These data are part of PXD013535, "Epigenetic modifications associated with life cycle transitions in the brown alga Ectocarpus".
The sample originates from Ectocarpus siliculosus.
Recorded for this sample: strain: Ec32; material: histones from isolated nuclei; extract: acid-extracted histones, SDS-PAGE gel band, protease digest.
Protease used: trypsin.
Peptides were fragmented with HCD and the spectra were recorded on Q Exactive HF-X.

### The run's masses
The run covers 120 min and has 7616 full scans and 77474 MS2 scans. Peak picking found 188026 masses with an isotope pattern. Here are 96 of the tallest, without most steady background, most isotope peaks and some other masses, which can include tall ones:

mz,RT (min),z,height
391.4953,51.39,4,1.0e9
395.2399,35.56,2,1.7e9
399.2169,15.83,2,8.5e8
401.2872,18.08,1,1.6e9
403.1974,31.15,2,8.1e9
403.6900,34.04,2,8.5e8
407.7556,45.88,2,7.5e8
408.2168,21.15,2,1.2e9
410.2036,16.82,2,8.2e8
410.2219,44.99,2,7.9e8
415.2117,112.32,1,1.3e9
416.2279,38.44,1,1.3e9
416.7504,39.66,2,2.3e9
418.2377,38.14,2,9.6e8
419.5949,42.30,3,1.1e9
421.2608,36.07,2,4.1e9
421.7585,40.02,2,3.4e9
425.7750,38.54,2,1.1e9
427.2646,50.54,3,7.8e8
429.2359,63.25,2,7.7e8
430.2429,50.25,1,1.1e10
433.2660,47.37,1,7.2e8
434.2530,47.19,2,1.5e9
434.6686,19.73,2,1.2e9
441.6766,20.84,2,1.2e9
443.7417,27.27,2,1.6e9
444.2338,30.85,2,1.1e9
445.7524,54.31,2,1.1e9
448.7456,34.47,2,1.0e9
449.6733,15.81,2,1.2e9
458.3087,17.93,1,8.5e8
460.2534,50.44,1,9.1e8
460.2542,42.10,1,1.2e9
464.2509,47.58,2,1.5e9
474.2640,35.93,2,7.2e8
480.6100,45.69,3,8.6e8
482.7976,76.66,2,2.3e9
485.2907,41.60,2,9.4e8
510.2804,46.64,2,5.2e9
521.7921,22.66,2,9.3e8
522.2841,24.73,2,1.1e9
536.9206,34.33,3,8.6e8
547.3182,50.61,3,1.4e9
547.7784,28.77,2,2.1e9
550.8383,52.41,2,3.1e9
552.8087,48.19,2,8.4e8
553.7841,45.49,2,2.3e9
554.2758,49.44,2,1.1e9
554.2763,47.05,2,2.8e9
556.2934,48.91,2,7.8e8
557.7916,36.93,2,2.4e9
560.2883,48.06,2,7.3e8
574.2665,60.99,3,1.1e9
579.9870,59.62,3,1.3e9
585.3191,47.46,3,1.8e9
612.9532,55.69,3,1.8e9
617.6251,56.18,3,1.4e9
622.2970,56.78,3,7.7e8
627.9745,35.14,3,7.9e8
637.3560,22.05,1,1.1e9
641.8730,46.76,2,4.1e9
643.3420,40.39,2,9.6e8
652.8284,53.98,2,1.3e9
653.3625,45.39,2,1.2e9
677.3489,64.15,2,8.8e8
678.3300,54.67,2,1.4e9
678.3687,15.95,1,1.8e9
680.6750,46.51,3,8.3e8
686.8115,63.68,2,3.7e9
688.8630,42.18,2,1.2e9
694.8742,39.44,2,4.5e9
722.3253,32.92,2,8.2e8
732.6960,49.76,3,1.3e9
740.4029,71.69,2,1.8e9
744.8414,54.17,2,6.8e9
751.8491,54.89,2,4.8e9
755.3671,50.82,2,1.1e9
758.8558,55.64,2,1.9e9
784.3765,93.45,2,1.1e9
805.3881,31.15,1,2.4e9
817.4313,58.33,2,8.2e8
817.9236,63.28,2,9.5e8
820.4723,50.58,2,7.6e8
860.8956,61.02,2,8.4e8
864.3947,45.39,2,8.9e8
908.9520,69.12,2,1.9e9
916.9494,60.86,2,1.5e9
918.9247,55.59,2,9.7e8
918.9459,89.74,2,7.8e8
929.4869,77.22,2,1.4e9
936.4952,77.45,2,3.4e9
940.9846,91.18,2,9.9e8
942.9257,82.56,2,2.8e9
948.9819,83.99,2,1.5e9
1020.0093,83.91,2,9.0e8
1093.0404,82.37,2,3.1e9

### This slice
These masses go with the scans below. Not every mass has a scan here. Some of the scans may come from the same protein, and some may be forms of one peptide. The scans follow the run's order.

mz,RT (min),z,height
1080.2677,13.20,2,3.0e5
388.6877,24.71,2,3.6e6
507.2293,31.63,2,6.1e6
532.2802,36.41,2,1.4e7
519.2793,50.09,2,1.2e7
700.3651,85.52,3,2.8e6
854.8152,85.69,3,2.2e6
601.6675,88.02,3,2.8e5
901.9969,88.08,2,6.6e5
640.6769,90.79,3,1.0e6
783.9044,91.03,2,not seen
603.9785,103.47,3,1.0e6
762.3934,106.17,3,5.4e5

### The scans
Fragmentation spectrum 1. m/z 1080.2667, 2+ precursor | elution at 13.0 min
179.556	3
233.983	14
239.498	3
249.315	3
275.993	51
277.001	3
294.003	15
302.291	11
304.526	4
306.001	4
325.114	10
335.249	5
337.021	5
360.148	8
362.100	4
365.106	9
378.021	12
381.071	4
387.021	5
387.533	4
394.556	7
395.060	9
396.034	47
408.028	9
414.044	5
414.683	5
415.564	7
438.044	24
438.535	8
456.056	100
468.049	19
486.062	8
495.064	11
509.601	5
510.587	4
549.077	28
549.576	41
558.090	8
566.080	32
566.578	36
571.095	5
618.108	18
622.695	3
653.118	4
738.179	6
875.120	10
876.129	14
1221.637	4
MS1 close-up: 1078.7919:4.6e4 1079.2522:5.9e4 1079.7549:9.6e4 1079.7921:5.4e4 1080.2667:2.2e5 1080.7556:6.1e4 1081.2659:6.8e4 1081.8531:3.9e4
Assignment: not identified

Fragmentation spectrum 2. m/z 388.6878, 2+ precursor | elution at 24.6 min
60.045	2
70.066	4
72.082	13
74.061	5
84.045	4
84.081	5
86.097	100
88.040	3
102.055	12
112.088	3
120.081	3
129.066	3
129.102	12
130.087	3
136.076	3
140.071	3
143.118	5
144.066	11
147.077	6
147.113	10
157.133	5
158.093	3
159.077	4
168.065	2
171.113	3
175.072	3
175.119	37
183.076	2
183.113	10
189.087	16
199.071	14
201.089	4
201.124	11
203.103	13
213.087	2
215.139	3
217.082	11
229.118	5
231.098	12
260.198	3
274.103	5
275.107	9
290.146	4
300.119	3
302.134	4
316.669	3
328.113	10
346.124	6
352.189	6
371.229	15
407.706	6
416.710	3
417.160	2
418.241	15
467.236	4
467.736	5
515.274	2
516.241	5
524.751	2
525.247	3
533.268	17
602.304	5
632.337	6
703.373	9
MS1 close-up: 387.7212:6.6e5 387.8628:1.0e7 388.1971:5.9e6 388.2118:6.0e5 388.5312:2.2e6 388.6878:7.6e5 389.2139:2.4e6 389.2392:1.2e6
Assignment: SSSGPWR
Match probability: 0.90
From: Uncharacterized protein (Esi_0045_0043, D7G1G9)
Fragment ions:
60.045	2	a1+
70.066	4	immonium P
72.082	13	unassigned
74.061	5	unassigned
84.045	4	unassigned
84.081	5	unassigned
86.097	100	unassigned
88.040	3	unassigned
102.055	12	unassigned
112.088	3	immonium R-NH3
120.081	3	unassigned
129.066	3	unassigned
129.102	12	unassigned
130.087	3	unassigned
136.076	3	unassigned
140.071	3	unassigned
143.118	5	unassigned
144.066	11	unassigned
147.077	6	a2+
147.113	10	unassigned
157.133	5	unassigned
158.093	3	y1-NH3+
159.077	4	unassigned
168.065	2	unassigned
171.113	3	unassigned
175.072	3	b2+
175.119	37	y1+
183.076	2	unassigned
183.113	10	unassigned
189.087	16	unassigned
199.071	14	unassigned
201.089	4	unassigned
201.124	11	unassigned
203.103	13	unassigned
213.087	2	unassigned
215.139	3	unassigned
217.082	11	unassigned
229.118	5	unassigned
231.098	12	unassigned
260.198	3	unassigned
274.103	5	unassigned
275.107	9	unassigned
290.146	4	unassigned
300.119	3	unassigned
302.134	4	unassigned
316.669	3	unassigned
328.113	10	unassigned
346.124	6	unassigned
352.189	6	unassigned
371.229	15	unassigned
407.706	6	unassigned
416.710	3	unassigned
417.160	2	unassigned
418.241	15	unassigned
467.236	4	unassigned
467.736	5	unassigned
515.274	2	y4+
516.241	5	unassigned
524.751	2	unassigned
525.247	3	unassigned
533.268	17	unassigned
602.304	5	y5+
632.337	6	unassigned
703.373	9	unassigned
Likely also present: LDTEAVDKDR, charge 3, m/z 387.86; its peaks: b2+ = 229.118 | y2+ = 290.146 | y3+ = 418.241 | y4+ = 533.268 | y5+ = 632.337 | y6+ = 703.373

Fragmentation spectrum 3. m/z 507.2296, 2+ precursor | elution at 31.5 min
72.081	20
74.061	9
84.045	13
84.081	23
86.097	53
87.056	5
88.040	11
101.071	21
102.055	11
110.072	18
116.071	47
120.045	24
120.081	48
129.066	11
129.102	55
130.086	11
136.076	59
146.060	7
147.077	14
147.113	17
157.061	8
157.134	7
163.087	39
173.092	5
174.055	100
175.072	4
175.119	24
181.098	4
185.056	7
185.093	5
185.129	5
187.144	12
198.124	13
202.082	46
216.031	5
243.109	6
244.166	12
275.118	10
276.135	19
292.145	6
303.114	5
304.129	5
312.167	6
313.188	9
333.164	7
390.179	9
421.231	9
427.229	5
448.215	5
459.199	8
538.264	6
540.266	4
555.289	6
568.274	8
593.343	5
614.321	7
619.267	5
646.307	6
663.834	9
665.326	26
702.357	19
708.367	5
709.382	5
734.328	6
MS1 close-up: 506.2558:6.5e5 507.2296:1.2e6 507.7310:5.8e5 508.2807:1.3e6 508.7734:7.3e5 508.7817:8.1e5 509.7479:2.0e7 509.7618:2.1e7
Assignment: unknown

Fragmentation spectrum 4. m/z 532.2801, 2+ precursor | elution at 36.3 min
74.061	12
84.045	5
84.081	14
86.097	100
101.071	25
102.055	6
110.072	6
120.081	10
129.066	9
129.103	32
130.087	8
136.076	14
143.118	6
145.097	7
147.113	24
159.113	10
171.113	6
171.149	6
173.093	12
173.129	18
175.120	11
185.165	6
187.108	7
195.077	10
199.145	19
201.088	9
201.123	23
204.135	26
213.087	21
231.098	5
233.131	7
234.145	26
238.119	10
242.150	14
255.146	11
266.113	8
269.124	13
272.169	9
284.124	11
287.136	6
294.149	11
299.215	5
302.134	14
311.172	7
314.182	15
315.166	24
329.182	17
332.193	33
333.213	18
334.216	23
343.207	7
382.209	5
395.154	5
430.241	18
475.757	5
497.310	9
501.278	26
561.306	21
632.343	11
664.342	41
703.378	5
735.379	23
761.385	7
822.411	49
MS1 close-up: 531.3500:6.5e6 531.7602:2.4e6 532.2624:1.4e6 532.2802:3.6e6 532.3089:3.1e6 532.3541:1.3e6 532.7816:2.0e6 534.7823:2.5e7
Assignment: GAISAYASAPR
Match probability: 0.99
From: Uncharacterized protein (Esi_0045_0043, D7G1G9)
Fragment ions:
74.061	12	unassigned
84.045	5	unassigned
84.081	14	unassigned
86.097	100	immonium L/I
101.071	25	a2+
102.055	6	unassigned
110.072	6	unassigned
120.081	10	unassigned
129.066	9	b2+
129.103	32	unassigned
130.087	8	unassigned
136.076	14	immonium Y
143.118	6	unassigned
145.097	7	unassigned
147.113	24	unassigned
159.113	10	unassigned
171.113	6	unassigned
171.149	6	unassigned
173.093	12	unassigned
173.129	18	unassigned
175.120	11	y1+
185.165	6	unassigned
187.108	7	unassigned
195.077	10	unassigned
199.145	19	unassigned
201.088	9	unassigned
201.123	23	unassigned
204.135	26	unassigned
213.087	21	unassigned
231.098	5	unassigned
233.131	7	unassigned
234.145	26	unassigned
238.119	10	unassigned
242.150	14	b3+
255.146	11	y2-NH3+
266.113	8	unassigned
269.124	13	unassigned
272.169	9	y2+
284.124	11	unassigned
287.136	6	unassigned
294.149	11	unassigned
299.215	5	unassigned
302.134	14	unassigned
311.172	7	b4-H2O+
314.182	15	unassigned
315.166	24	unassigned
329.182	17	b4+
332.193	33	unassigned
333.213	18	unassigned
334.216	23	unassigned
343.207	7	y3+
382.209	5	b5-H2O+
395.154	5	unassigned
430.241	18	y4+
475.757	5	unassigned
497.310	9	unassigned
501.278	26	y5+
561.306	21	unassigned
632.343	11	unassigned
664.342	41	y6+
703.378	5	unassigned
735.379	23	y7+
761.385	7	unassigned
822.411	49	y8+

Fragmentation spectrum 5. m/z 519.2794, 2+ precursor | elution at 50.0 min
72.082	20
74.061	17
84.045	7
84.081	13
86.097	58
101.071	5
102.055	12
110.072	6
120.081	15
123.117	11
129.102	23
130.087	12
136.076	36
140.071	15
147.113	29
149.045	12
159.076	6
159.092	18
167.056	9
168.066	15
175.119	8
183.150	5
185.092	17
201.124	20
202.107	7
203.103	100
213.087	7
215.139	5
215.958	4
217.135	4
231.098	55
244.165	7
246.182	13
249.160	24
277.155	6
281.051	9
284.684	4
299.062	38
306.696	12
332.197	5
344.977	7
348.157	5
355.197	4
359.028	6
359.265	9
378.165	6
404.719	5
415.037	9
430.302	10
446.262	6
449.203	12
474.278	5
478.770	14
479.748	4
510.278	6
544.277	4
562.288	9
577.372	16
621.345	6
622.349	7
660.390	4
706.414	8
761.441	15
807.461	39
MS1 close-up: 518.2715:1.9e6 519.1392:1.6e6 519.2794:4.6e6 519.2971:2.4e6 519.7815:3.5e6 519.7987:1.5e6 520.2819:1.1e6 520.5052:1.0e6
Assignment: TETEFALVK
Match probability: 0.99
From: Uncharacterized protein (Esi_0045_0043, D7G1G9)
Fragment ions:
72.082	20	immonium V
74.061	17	a1+
84.045	7	immonium E-H2O
84.081	13	immonium K-NH3
86.097	58	immonium L/I
101.071	5	unassigned
102.055	12	immonium E
110.072	6	unassigned
120.081	15	immonium F
123.117	11	unassigned
129.102	23	y1-H2O+
130.087	12	y1-NH3+
136.076	36	unassigned
140.071	15	unassigned
147.113	29	y1+
149.045	12	unassigned
159.076	6	unassigned
159.092	18	unassigned
167.056	9	unassigned
168.066	15	unassigned
175.119	8	unassigned
183.150	5	unassigned
185.092	17	unassigned
201.124	20	unassigned
202.107	7	unassigned
203.103	100	a2+
213.087	7	b2-H2O+
215.139	5	unassigned
215.958	4	unassigned
217.135	4	unassigned
231.098	55	b2+
244.165	7	unassigned
246.182	13	y2+
249.160	24	unassigned
277.155	6	unassigned
281.051	9	unassigned
284.684	4	unassigned
299.062	38	unassigned
306.696	12	unassigned
332.197	5	int(FAL)
344.977	7	unassigned
348.157	5	int(EFA)
355.197	4	unassigned
359.028	6	unassigned
359.265	9	y3+
378.165	6	int(TEF)
404.719	5	unassigned
415.037	9	unassigned
430.302	10	y4+
446.262	6	unassigned
449.203	12	int(TEFA)
474.278	5	unassigned
478.770	14	unassigned
479.748	4	unassigned
510.278	6	parent-H2O++
544.277	4	unassigned
562.288	9	unassigned
577.372	16	y5+
621.345	6	unassigned
622.349	7	unassigned
660.390	4	unassigned
706.414	8	y6+
761.441	15	unassigned
807.461	39	y7+

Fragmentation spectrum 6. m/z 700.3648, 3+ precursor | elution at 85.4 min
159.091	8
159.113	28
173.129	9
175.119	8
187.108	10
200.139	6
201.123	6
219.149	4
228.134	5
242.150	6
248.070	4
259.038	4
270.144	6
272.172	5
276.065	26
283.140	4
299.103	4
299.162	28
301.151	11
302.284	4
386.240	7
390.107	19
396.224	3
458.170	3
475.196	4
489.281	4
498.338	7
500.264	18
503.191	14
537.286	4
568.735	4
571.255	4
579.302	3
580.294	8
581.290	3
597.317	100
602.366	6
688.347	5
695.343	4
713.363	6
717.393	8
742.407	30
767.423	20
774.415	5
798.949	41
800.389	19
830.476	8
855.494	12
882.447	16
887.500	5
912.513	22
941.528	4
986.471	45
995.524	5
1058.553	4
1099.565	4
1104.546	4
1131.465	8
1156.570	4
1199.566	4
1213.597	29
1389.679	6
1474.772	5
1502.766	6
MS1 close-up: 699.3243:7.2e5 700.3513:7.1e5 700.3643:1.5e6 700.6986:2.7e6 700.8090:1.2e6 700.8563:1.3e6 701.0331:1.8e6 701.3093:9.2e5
Assignment: GPGDAVRAGTLSMGDGGAVRVR
Match probability: 0.40
Also possible: something else (confidence 0.60)
From: Copper-translocating P-type ATPase (Esi_0125_0069, D7FJ21), if the peptide is right
Fragment ions:
159.091	8	unassigned
159.113	28	unassigned
173.129	9	unassigned
175.119	8	y1+
187.108	10	unassigned
200.139	6	unassigned
201.123	6	unassigned
219.149	4	unassigned
228.134	5	unassigned
242.150	6	unassigned
248.070	4	unassigned
259.038	4	unassigned
270.144	6	unassigned
272.172	5	unassigned
276.065	26	unassigned
283.140	4	unassigned
299.103	4	unassigned
299.162	28	unassigned
301.151	11	unassigned
302.284	4	unassigned
386.240	7	unassigned
390.107	19	unassigned
396.224	3	unassigned
458.170	3	unassigned
475.196	4	unassigned
489.281	4	unassigned
498.338	7	unassigned
500.264	18	y10-H2O++
503.191	14	unassigned
537.286	4	unassigned
568.735	4	unassigned
571.255	4	unassigned
579.302	3	unassigned
580.294	8	unassigned
581.290	3	unassigned
597.317	100	unassigned
602.366	6	unassigned
688.347	5	y14++
695.343	4	unassigned
713.363	6	unassigned
717.393	8	unassigned
742.407	30	unassigned
767.423	20	unassigned
774.415	5	unassigned
798.949	41	unassigned
800.389	19	unassigned
830.476	8	unassigned
855.494	12	unassigned
882.447	16	b10+
887.500	5	unassigned
912.513	22	unassigned
941.528	4	unassigned
986.471	45	unassigned
995.524	5	b11+
1058.553	4	unassigned
1099.565	4	unassigned
1104.546	4	y11+
1131.465	8	unassigned
1156.570	4	unassigned
1199.566	4	unassigned
1213.597	29	b13+
1389.679	6	unassigned
1474.772	5	unassigned
1502.766	6	unassigned

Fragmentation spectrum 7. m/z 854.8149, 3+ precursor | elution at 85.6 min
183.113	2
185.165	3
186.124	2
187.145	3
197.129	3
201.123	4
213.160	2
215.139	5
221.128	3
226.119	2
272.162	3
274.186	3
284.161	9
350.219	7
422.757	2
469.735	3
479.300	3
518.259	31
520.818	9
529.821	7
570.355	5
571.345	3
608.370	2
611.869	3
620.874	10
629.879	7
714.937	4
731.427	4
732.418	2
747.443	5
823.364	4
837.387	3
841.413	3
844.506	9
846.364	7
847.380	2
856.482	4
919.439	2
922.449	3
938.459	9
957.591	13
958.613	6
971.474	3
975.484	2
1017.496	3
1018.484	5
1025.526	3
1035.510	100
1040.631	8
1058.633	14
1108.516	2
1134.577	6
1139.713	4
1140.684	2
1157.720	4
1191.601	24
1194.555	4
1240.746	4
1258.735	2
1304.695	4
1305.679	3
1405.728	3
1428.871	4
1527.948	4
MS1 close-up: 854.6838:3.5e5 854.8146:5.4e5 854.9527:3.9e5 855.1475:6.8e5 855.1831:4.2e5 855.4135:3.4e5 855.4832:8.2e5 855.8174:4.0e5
Assignment: IVHPVANLLTVTLGVPPSEIYSSR
Match probability: 0.99
From: Uncharacterized protein (Esi_0045_0043, D7G1G9)
Fragment ions:
183.113	2	int(TV-H2O)
185.165	3	a2+
186.124	2	unassigned
187.145	3	int(LT-CO)
197.129	3	int(PV)
201.123	4	int(TV)
213.160	2	b2+
215.139	5	int(LT)
221.128	3	unassigned
226.119	2	unassigned
272.162	3	int(TLG)
274.186	3	unassigned
284.161	9	unassigned
350.219	7	b3+
422.757	2	b8++
469.735	3	y8++
479.300	3	b9++
518.259	31	y9++
520.818	9	b10-H2O++
529.821	7	b10++
570.355	5	b11-H2O++
571.345	3	unassigned
608.370	2	unassigned
611.869	3	unassigned
620.874	10	b12-H2O++
629.879	7	b12++
714.937	4	b14++
731.427	4	b7+
732.418	2	unassigned
747.443	5	unassigned
823.364	4	unassigned
837.387	3	unassigned
841.413	3	y7+
844.506	9	b8+
846.364	7	unassigned
847.380	2	unassigned
856.482	4	unassigned
919.439	2	unassigned
922.449	3	unassigned
938.459	9	y8+
957.591	13	b9+
958.613	6	unassigned
971.474	3	unassigned
975.484	2	unassigned
1017.496	3	y9-H2O+
1018.484	5	y9-NH3+
1025.526	3	unassigned
1035.510	100	y9+
1040.631	8	b10-H2O+
1058.633	14	b10+
1108.516	2	unassigned
1134.577	6	y10+
1139.713	4	b11-H2O+
1140.684	2	b11-NH3+
1157.720	4	b11+
1191.601	24	y11+
1194.555	4	unassigned
1240.746	4	b12-H2O+
1258.735	2	b12+
1304.695	4	y12+
1305.679	3	unassigned
1405.728	3	y13+
1428.871	4	b14+
1527.948	4	b15+

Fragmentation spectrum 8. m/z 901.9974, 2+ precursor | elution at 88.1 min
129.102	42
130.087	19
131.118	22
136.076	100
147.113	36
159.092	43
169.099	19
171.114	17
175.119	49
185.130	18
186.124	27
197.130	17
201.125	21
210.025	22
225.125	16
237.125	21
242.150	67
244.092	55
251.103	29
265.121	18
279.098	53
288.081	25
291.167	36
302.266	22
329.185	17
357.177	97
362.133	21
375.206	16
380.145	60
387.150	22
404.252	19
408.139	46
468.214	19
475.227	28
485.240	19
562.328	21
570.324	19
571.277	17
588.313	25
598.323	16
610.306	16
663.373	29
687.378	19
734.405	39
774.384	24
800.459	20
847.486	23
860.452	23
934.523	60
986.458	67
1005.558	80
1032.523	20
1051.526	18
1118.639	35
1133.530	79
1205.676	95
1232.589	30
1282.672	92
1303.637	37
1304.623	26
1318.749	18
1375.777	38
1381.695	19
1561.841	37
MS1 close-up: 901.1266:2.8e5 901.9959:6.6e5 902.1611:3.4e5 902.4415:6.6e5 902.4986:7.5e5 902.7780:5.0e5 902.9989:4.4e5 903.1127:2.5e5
Assignment: LQDAGLSLASLATSALGSK
Match probability: 0.99
From: Aminopeptidase (Esi_0104_0052, D7FH13)
Fragment ions:
129.102	42	y1-H2O+
130.087	19	y1-NH3+
131.118	22	unassigned
136.076	100	unassigned
147.113	36	y1+
159.092	43	unassigned
169.099	19	unassigned
171.114	17	unassigned
175.119	49	unassigned
185.130	18	unassigned
186.124	27	unassigned
197.130	17	unassigned
201.125	21	unassigned
210.025	22	unassigned
225.125	16	b2-NH3+
237.125	21	unassigned
242.150	67	b2+
244.092	55	int(DAG)
251.103	29	unassigned
265.121	18	unassigned
279.098	53	unassigned
288.081	25	unassigned
291.167	36	y3+
302.266	22	unassigned
329.185	17	a3+
357.177	97	b3+
362.133	21	unassigned
375.206	16	unassigned
380.145	60	unassigned
387.150	22	unassigned
404.252	19	y4+
408.139	46	unassigned
468.214	19	b5-NH3+
475.227	28	unassigned
485.240	19	b5+
562.328	21	y6+
570.324	19	a6+
571.277	17	unassigned
588.313	25	unassigned
598.323	16	b6+
610.306	16	unassigned
663.373	29	y7+
687.378	19	unassigned
734.405	39	y8+
774.384	24	unassigned
800.459	20	unassigned
847.486	23	y9+
860.452	23	unassigned
934.523	60	y10+
986.458	67	unassigned
1005.558	80	y11+
1032.523	20	unassigned
1051.526	18	unassigned
1118.639	35	y12+
1133.530	79	unassigned
1205.676	95	y13+
1232.589	30	unassigned
1282.672	92	unassigned
1303.637	37	unassigned
1304.623	26	unassigned
1318.749	18	y14+
1375.777	38	y15+
1381.695	19	unassigned
1561.841	37	y17+
Likely also present: GDDVLAVFPDTTSFYR, charge 2, m/z 901.93; its peaks: y1+ = 175.119 | b3+ = 288.081 | b4+ = 387.150 | b6+ = 571.277 | y6+ = 774.384 | y8+ = 986.458 | y9+ = 1133.530 | y10+ = 1232.589 | y11+ = 1303.637

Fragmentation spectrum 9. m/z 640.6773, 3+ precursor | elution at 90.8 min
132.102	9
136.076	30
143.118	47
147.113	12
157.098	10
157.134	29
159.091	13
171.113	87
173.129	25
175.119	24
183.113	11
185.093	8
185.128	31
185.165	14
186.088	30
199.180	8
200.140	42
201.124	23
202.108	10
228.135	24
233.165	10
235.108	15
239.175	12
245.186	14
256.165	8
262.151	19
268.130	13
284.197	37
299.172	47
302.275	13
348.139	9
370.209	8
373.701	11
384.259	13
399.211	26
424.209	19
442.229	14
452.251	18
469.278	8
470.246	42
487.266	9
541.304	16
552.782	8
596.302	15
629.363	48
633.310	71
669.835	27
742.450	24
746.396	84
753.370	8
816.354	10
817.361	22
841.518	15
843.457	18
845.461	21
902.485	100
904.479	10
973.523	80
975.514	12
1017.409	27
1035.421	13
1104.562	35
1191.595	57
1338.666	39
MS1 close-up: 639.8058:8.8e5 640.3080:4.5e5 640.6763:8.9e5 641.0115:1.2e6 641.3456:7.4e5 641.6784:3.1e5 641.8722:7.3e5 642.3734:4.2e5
Assignment: VALANIFSMAGVLYAHSR
Match probability: 0.99
From: Uncharacterized protein (Esi_0327_0004, D7FXE8)
Fragment ions:
132.102	9	unassigned
136.076	30	immonium Y
143.118	47	a2+
147.113	12	unassigned
157.098	10	int(GV)
157.134	29	int(AL-CO)
159.091	13	unassigned
171.113	87	b2+
173.129	25	unassigned
175.119	24	y1+
183.113	11	unassigned
185.093	8	unassigned
185.128	31	int(AL)
185.165	14	unassigned
186.088	30	int(AN)
199.180	8	unassigned
200.140	42	int(NI-CO)
201.124	23	unassigned
202.108	10	unassigned
228.135	24	int(NI)
233.165	10	unassigned
235.108	15	int(FS)
239.175	12	unassigned
245.186	14	unassigned
256.165	8	int(ALA)
262.151	19	y2+
268.130	13	unassigned
284.197	37	b3+
299.172	47	int(LAN)
302.275	13	unassigned
348.139	9	unassigned
370.209	8	int(ALAN)
373.701	11	y6++
384.259	13	unassigned
399.211	26	y3+
424.209	19	unassigned
442.229	14	unassigned
452.251	18	b5-NH3+
469.278	8	b5+
470.246	42	y4+
487.266	9	y9++
541.304	16	unassigned
552.782	8	y10++
596.302	15	y11++
629.363	48	unassigned
633.310	71	y5+
669.835	27	y12++
742.450	24	unassigned
746.396	84	y6+
753.370	8	unassigned
816.354	10	unassigned
817.361	22	unassigned
841.518	15	unassigned
843.457	18	unassigned
845.461	21	y7+
902.485	100	y8+
904.479	10	unassigned
973.523	80	y9+
975.514	12	unassigned
1017.409	27	unassigned
1035.421	13	unassigned
1104.562	35	y10+
1191.595	57	y11+
1338.666	39	y12+

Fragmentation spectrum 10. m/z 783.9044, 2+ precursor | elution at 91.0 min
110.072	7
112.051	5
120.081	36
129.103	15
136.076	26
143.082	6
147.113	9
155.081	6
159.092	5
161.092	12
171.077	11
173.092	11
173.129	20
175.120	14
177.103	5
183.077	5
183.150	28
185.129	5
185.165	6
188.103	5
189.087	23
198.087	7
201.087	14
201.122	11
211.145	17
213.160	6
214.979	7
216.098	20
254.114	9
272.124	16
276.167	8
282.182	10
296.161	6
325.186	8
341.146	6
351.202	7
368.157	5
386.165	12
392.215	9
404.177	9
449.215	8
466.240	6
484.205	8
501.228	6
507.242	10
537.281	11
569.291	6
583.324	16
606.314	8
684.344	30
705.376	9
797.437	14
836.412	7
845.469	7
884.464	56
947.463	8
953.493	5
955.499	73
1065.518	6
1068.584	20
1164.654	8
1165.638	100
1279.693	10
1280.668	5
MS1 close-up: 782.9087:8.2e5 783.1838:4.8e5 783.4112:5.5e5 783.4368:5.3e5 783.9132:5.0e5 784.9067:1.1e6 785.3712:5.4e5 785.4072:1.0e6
Assignment: unidentified

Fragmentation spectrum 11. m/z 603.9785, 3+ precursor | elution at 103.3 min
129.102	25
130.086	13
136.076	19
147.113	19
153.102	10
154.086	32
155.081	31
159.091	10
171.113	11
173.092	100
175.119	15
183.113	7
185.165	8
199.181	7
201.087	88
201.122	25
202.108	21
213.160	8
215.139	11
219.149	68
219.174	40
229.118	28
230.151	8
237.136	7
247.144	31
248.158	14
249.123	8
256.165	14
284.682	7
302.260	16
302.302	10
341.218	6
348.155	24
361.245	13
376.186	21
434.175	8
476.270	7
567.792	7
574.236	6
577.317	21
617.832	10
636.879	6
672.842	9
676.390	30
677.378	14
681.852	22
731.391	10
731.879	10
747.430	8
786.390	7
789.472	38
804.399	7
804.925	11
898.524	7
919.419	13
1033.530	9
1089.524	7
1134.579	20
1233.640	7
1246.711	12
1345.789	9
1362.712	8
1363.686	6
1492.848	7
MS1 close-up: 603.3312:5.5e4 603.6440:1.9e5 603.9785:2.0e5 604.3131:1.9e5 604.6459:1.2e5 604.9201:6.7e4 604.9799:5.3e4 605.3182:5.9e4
Assignment: not identified

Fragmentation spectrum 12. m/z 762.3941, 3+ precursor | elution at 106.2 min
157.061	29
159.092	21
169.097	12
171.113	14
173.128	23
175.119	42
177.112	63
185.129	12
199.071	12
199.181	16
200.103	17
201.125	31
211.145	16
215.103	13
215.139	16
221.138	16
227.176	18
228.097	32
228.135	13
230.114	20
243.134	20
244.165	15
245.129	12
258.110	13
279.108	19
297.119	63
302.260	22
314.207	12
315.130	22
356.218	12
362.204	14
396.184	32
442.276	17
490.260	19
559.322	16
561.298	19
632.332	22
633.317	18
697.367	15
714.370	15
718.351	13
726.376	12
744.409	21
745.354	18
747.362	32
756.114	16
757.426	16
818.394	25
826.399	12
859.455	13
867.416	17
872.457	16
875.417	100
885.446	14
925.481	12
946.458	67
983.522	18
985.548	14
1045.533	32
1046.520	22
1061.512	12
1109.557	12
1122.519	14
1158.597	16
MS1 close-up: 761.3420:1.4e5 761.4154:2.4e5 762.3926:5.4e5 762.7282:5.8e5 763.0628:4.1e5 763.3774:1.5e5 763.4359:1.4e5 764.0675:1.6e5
Assignment: [Formyl]-QASVTQELLEIVAGADAAQSGAK
Match probability: 0.90
From: ATP synthase gamma chain, chloroplastic (ATP, D8LBF0)
Fragment ions:
157.061	29	b1+
159.092	21	unassigned
169.097	12	unassigned
171.113	14	int(VA)
173.128	23	unassigned
175.119	42	unassigned
177.112	63	unassigned
185.129	12	unassigned
199.071	12	unassigned
199.181	16	int(LL-CO)
200.103	17	a2+
201.125	31	y2-NH3+
211.145	16	unassigned
215.103	13	unassigned
215.139	16	int(EL-CO)
221.138	16	unassigned
227.176	18	int(LL)
228.097	32	b2+
228.135	13	int(VAG)
230.114	20	int(TQ)
243.134	20	int(EL)
244.165	15	unassigned
245.129	12	unassigned
258.110	13	int(QE)
279.108	19	unassigned
297.119	63	b3-H2O+
302.260	22	unassigned
314.207	12	unassigned
315.130	22	b3+
356.218	12	int(ELL)
362.204	14	y4+
396.184	32	b4-H2O+
442.276	17	unassigned
490.260	19	y5+
559.322	16	unassigned
561.298	19	y6+
632.332	22	y7+
633.317	18	unassigned
697.367	15	unassigned
714.370	15	unassigned
718.351	13	unassigned
726.376	12	unassigned
744.409	21	unassigned
745.354	18	unassigned
747.362	32	y8+
756.114	16	unassigned
757.426	16	y16++
818.394	25	y9+
826.399	12	unassigned
859.455	13	unassigned
867.416	17	b8-H2O+
872.457	16	unassigned
875.417	100	y10+
885.446	14	b8+
925.481	12	unassigned
946.458	67	y11+
983.522	18	unassigned
985.548	14	unassigned
1045.533	32	y12+
1046.520	22	unassigned
1061.512	12	unassigned
1109.557	12	b10-H2O+
1122.519	14	unassigned
1158.597	16	y13+

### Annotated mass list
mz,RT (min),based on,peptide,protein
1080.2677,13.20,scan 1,no label,-
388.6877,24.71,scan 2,SSSGPWR,Uncharacterized protein (D7G1G9)
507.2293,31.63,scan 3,no label,-
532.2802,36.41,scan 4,GAISAYASAPR,Uncharacterized protein (D7G1G9)
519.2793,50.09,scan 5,TETEFALVK,Uncharacterized protein (D7G1G9)
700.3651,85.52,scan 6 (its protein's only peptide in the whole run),GPGDAVRAGTLSMGDGGAVRVR (only a guess),"Copper-translocating P-type ATPase (D7FJ21), if the peptide is right (rests on one peptide)"
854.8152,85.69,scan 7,IVHPVANLLTVTLGVPPSEIYSSR,Uncharacterized protein (D7G1G9)
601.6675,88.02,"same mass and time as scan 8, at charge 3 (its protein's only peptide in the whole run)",LQDAGLSLASLATSALGSK,Aminopeptidase (D7FH13) (rests on one peptide)
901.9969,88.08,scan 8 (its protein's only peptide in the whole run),LQDAGLSLASLATSALGSK,Aminopeptidase (D7FH13) (rests on one peptide)
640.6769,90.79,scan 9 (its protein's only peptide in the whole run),VALANIFSMAGVLYAHSR,Uncharacterized protein (D7FXE8) (rests on one peptide)
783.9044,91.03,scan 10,no label,-
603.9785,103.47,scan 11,no label,-
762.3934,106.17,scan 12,[Formyl]-QASVTQELLEIVAGADAAQSGAK,ATP

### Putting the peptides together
- Scans 2, 4, 5 and 7: 4 peptides of Uncharacterized protein (Esi_0045_0043, D7G1G9). These scans cover residues 7-15, 29-52, 59-65 and 114-124 of its 309 residues.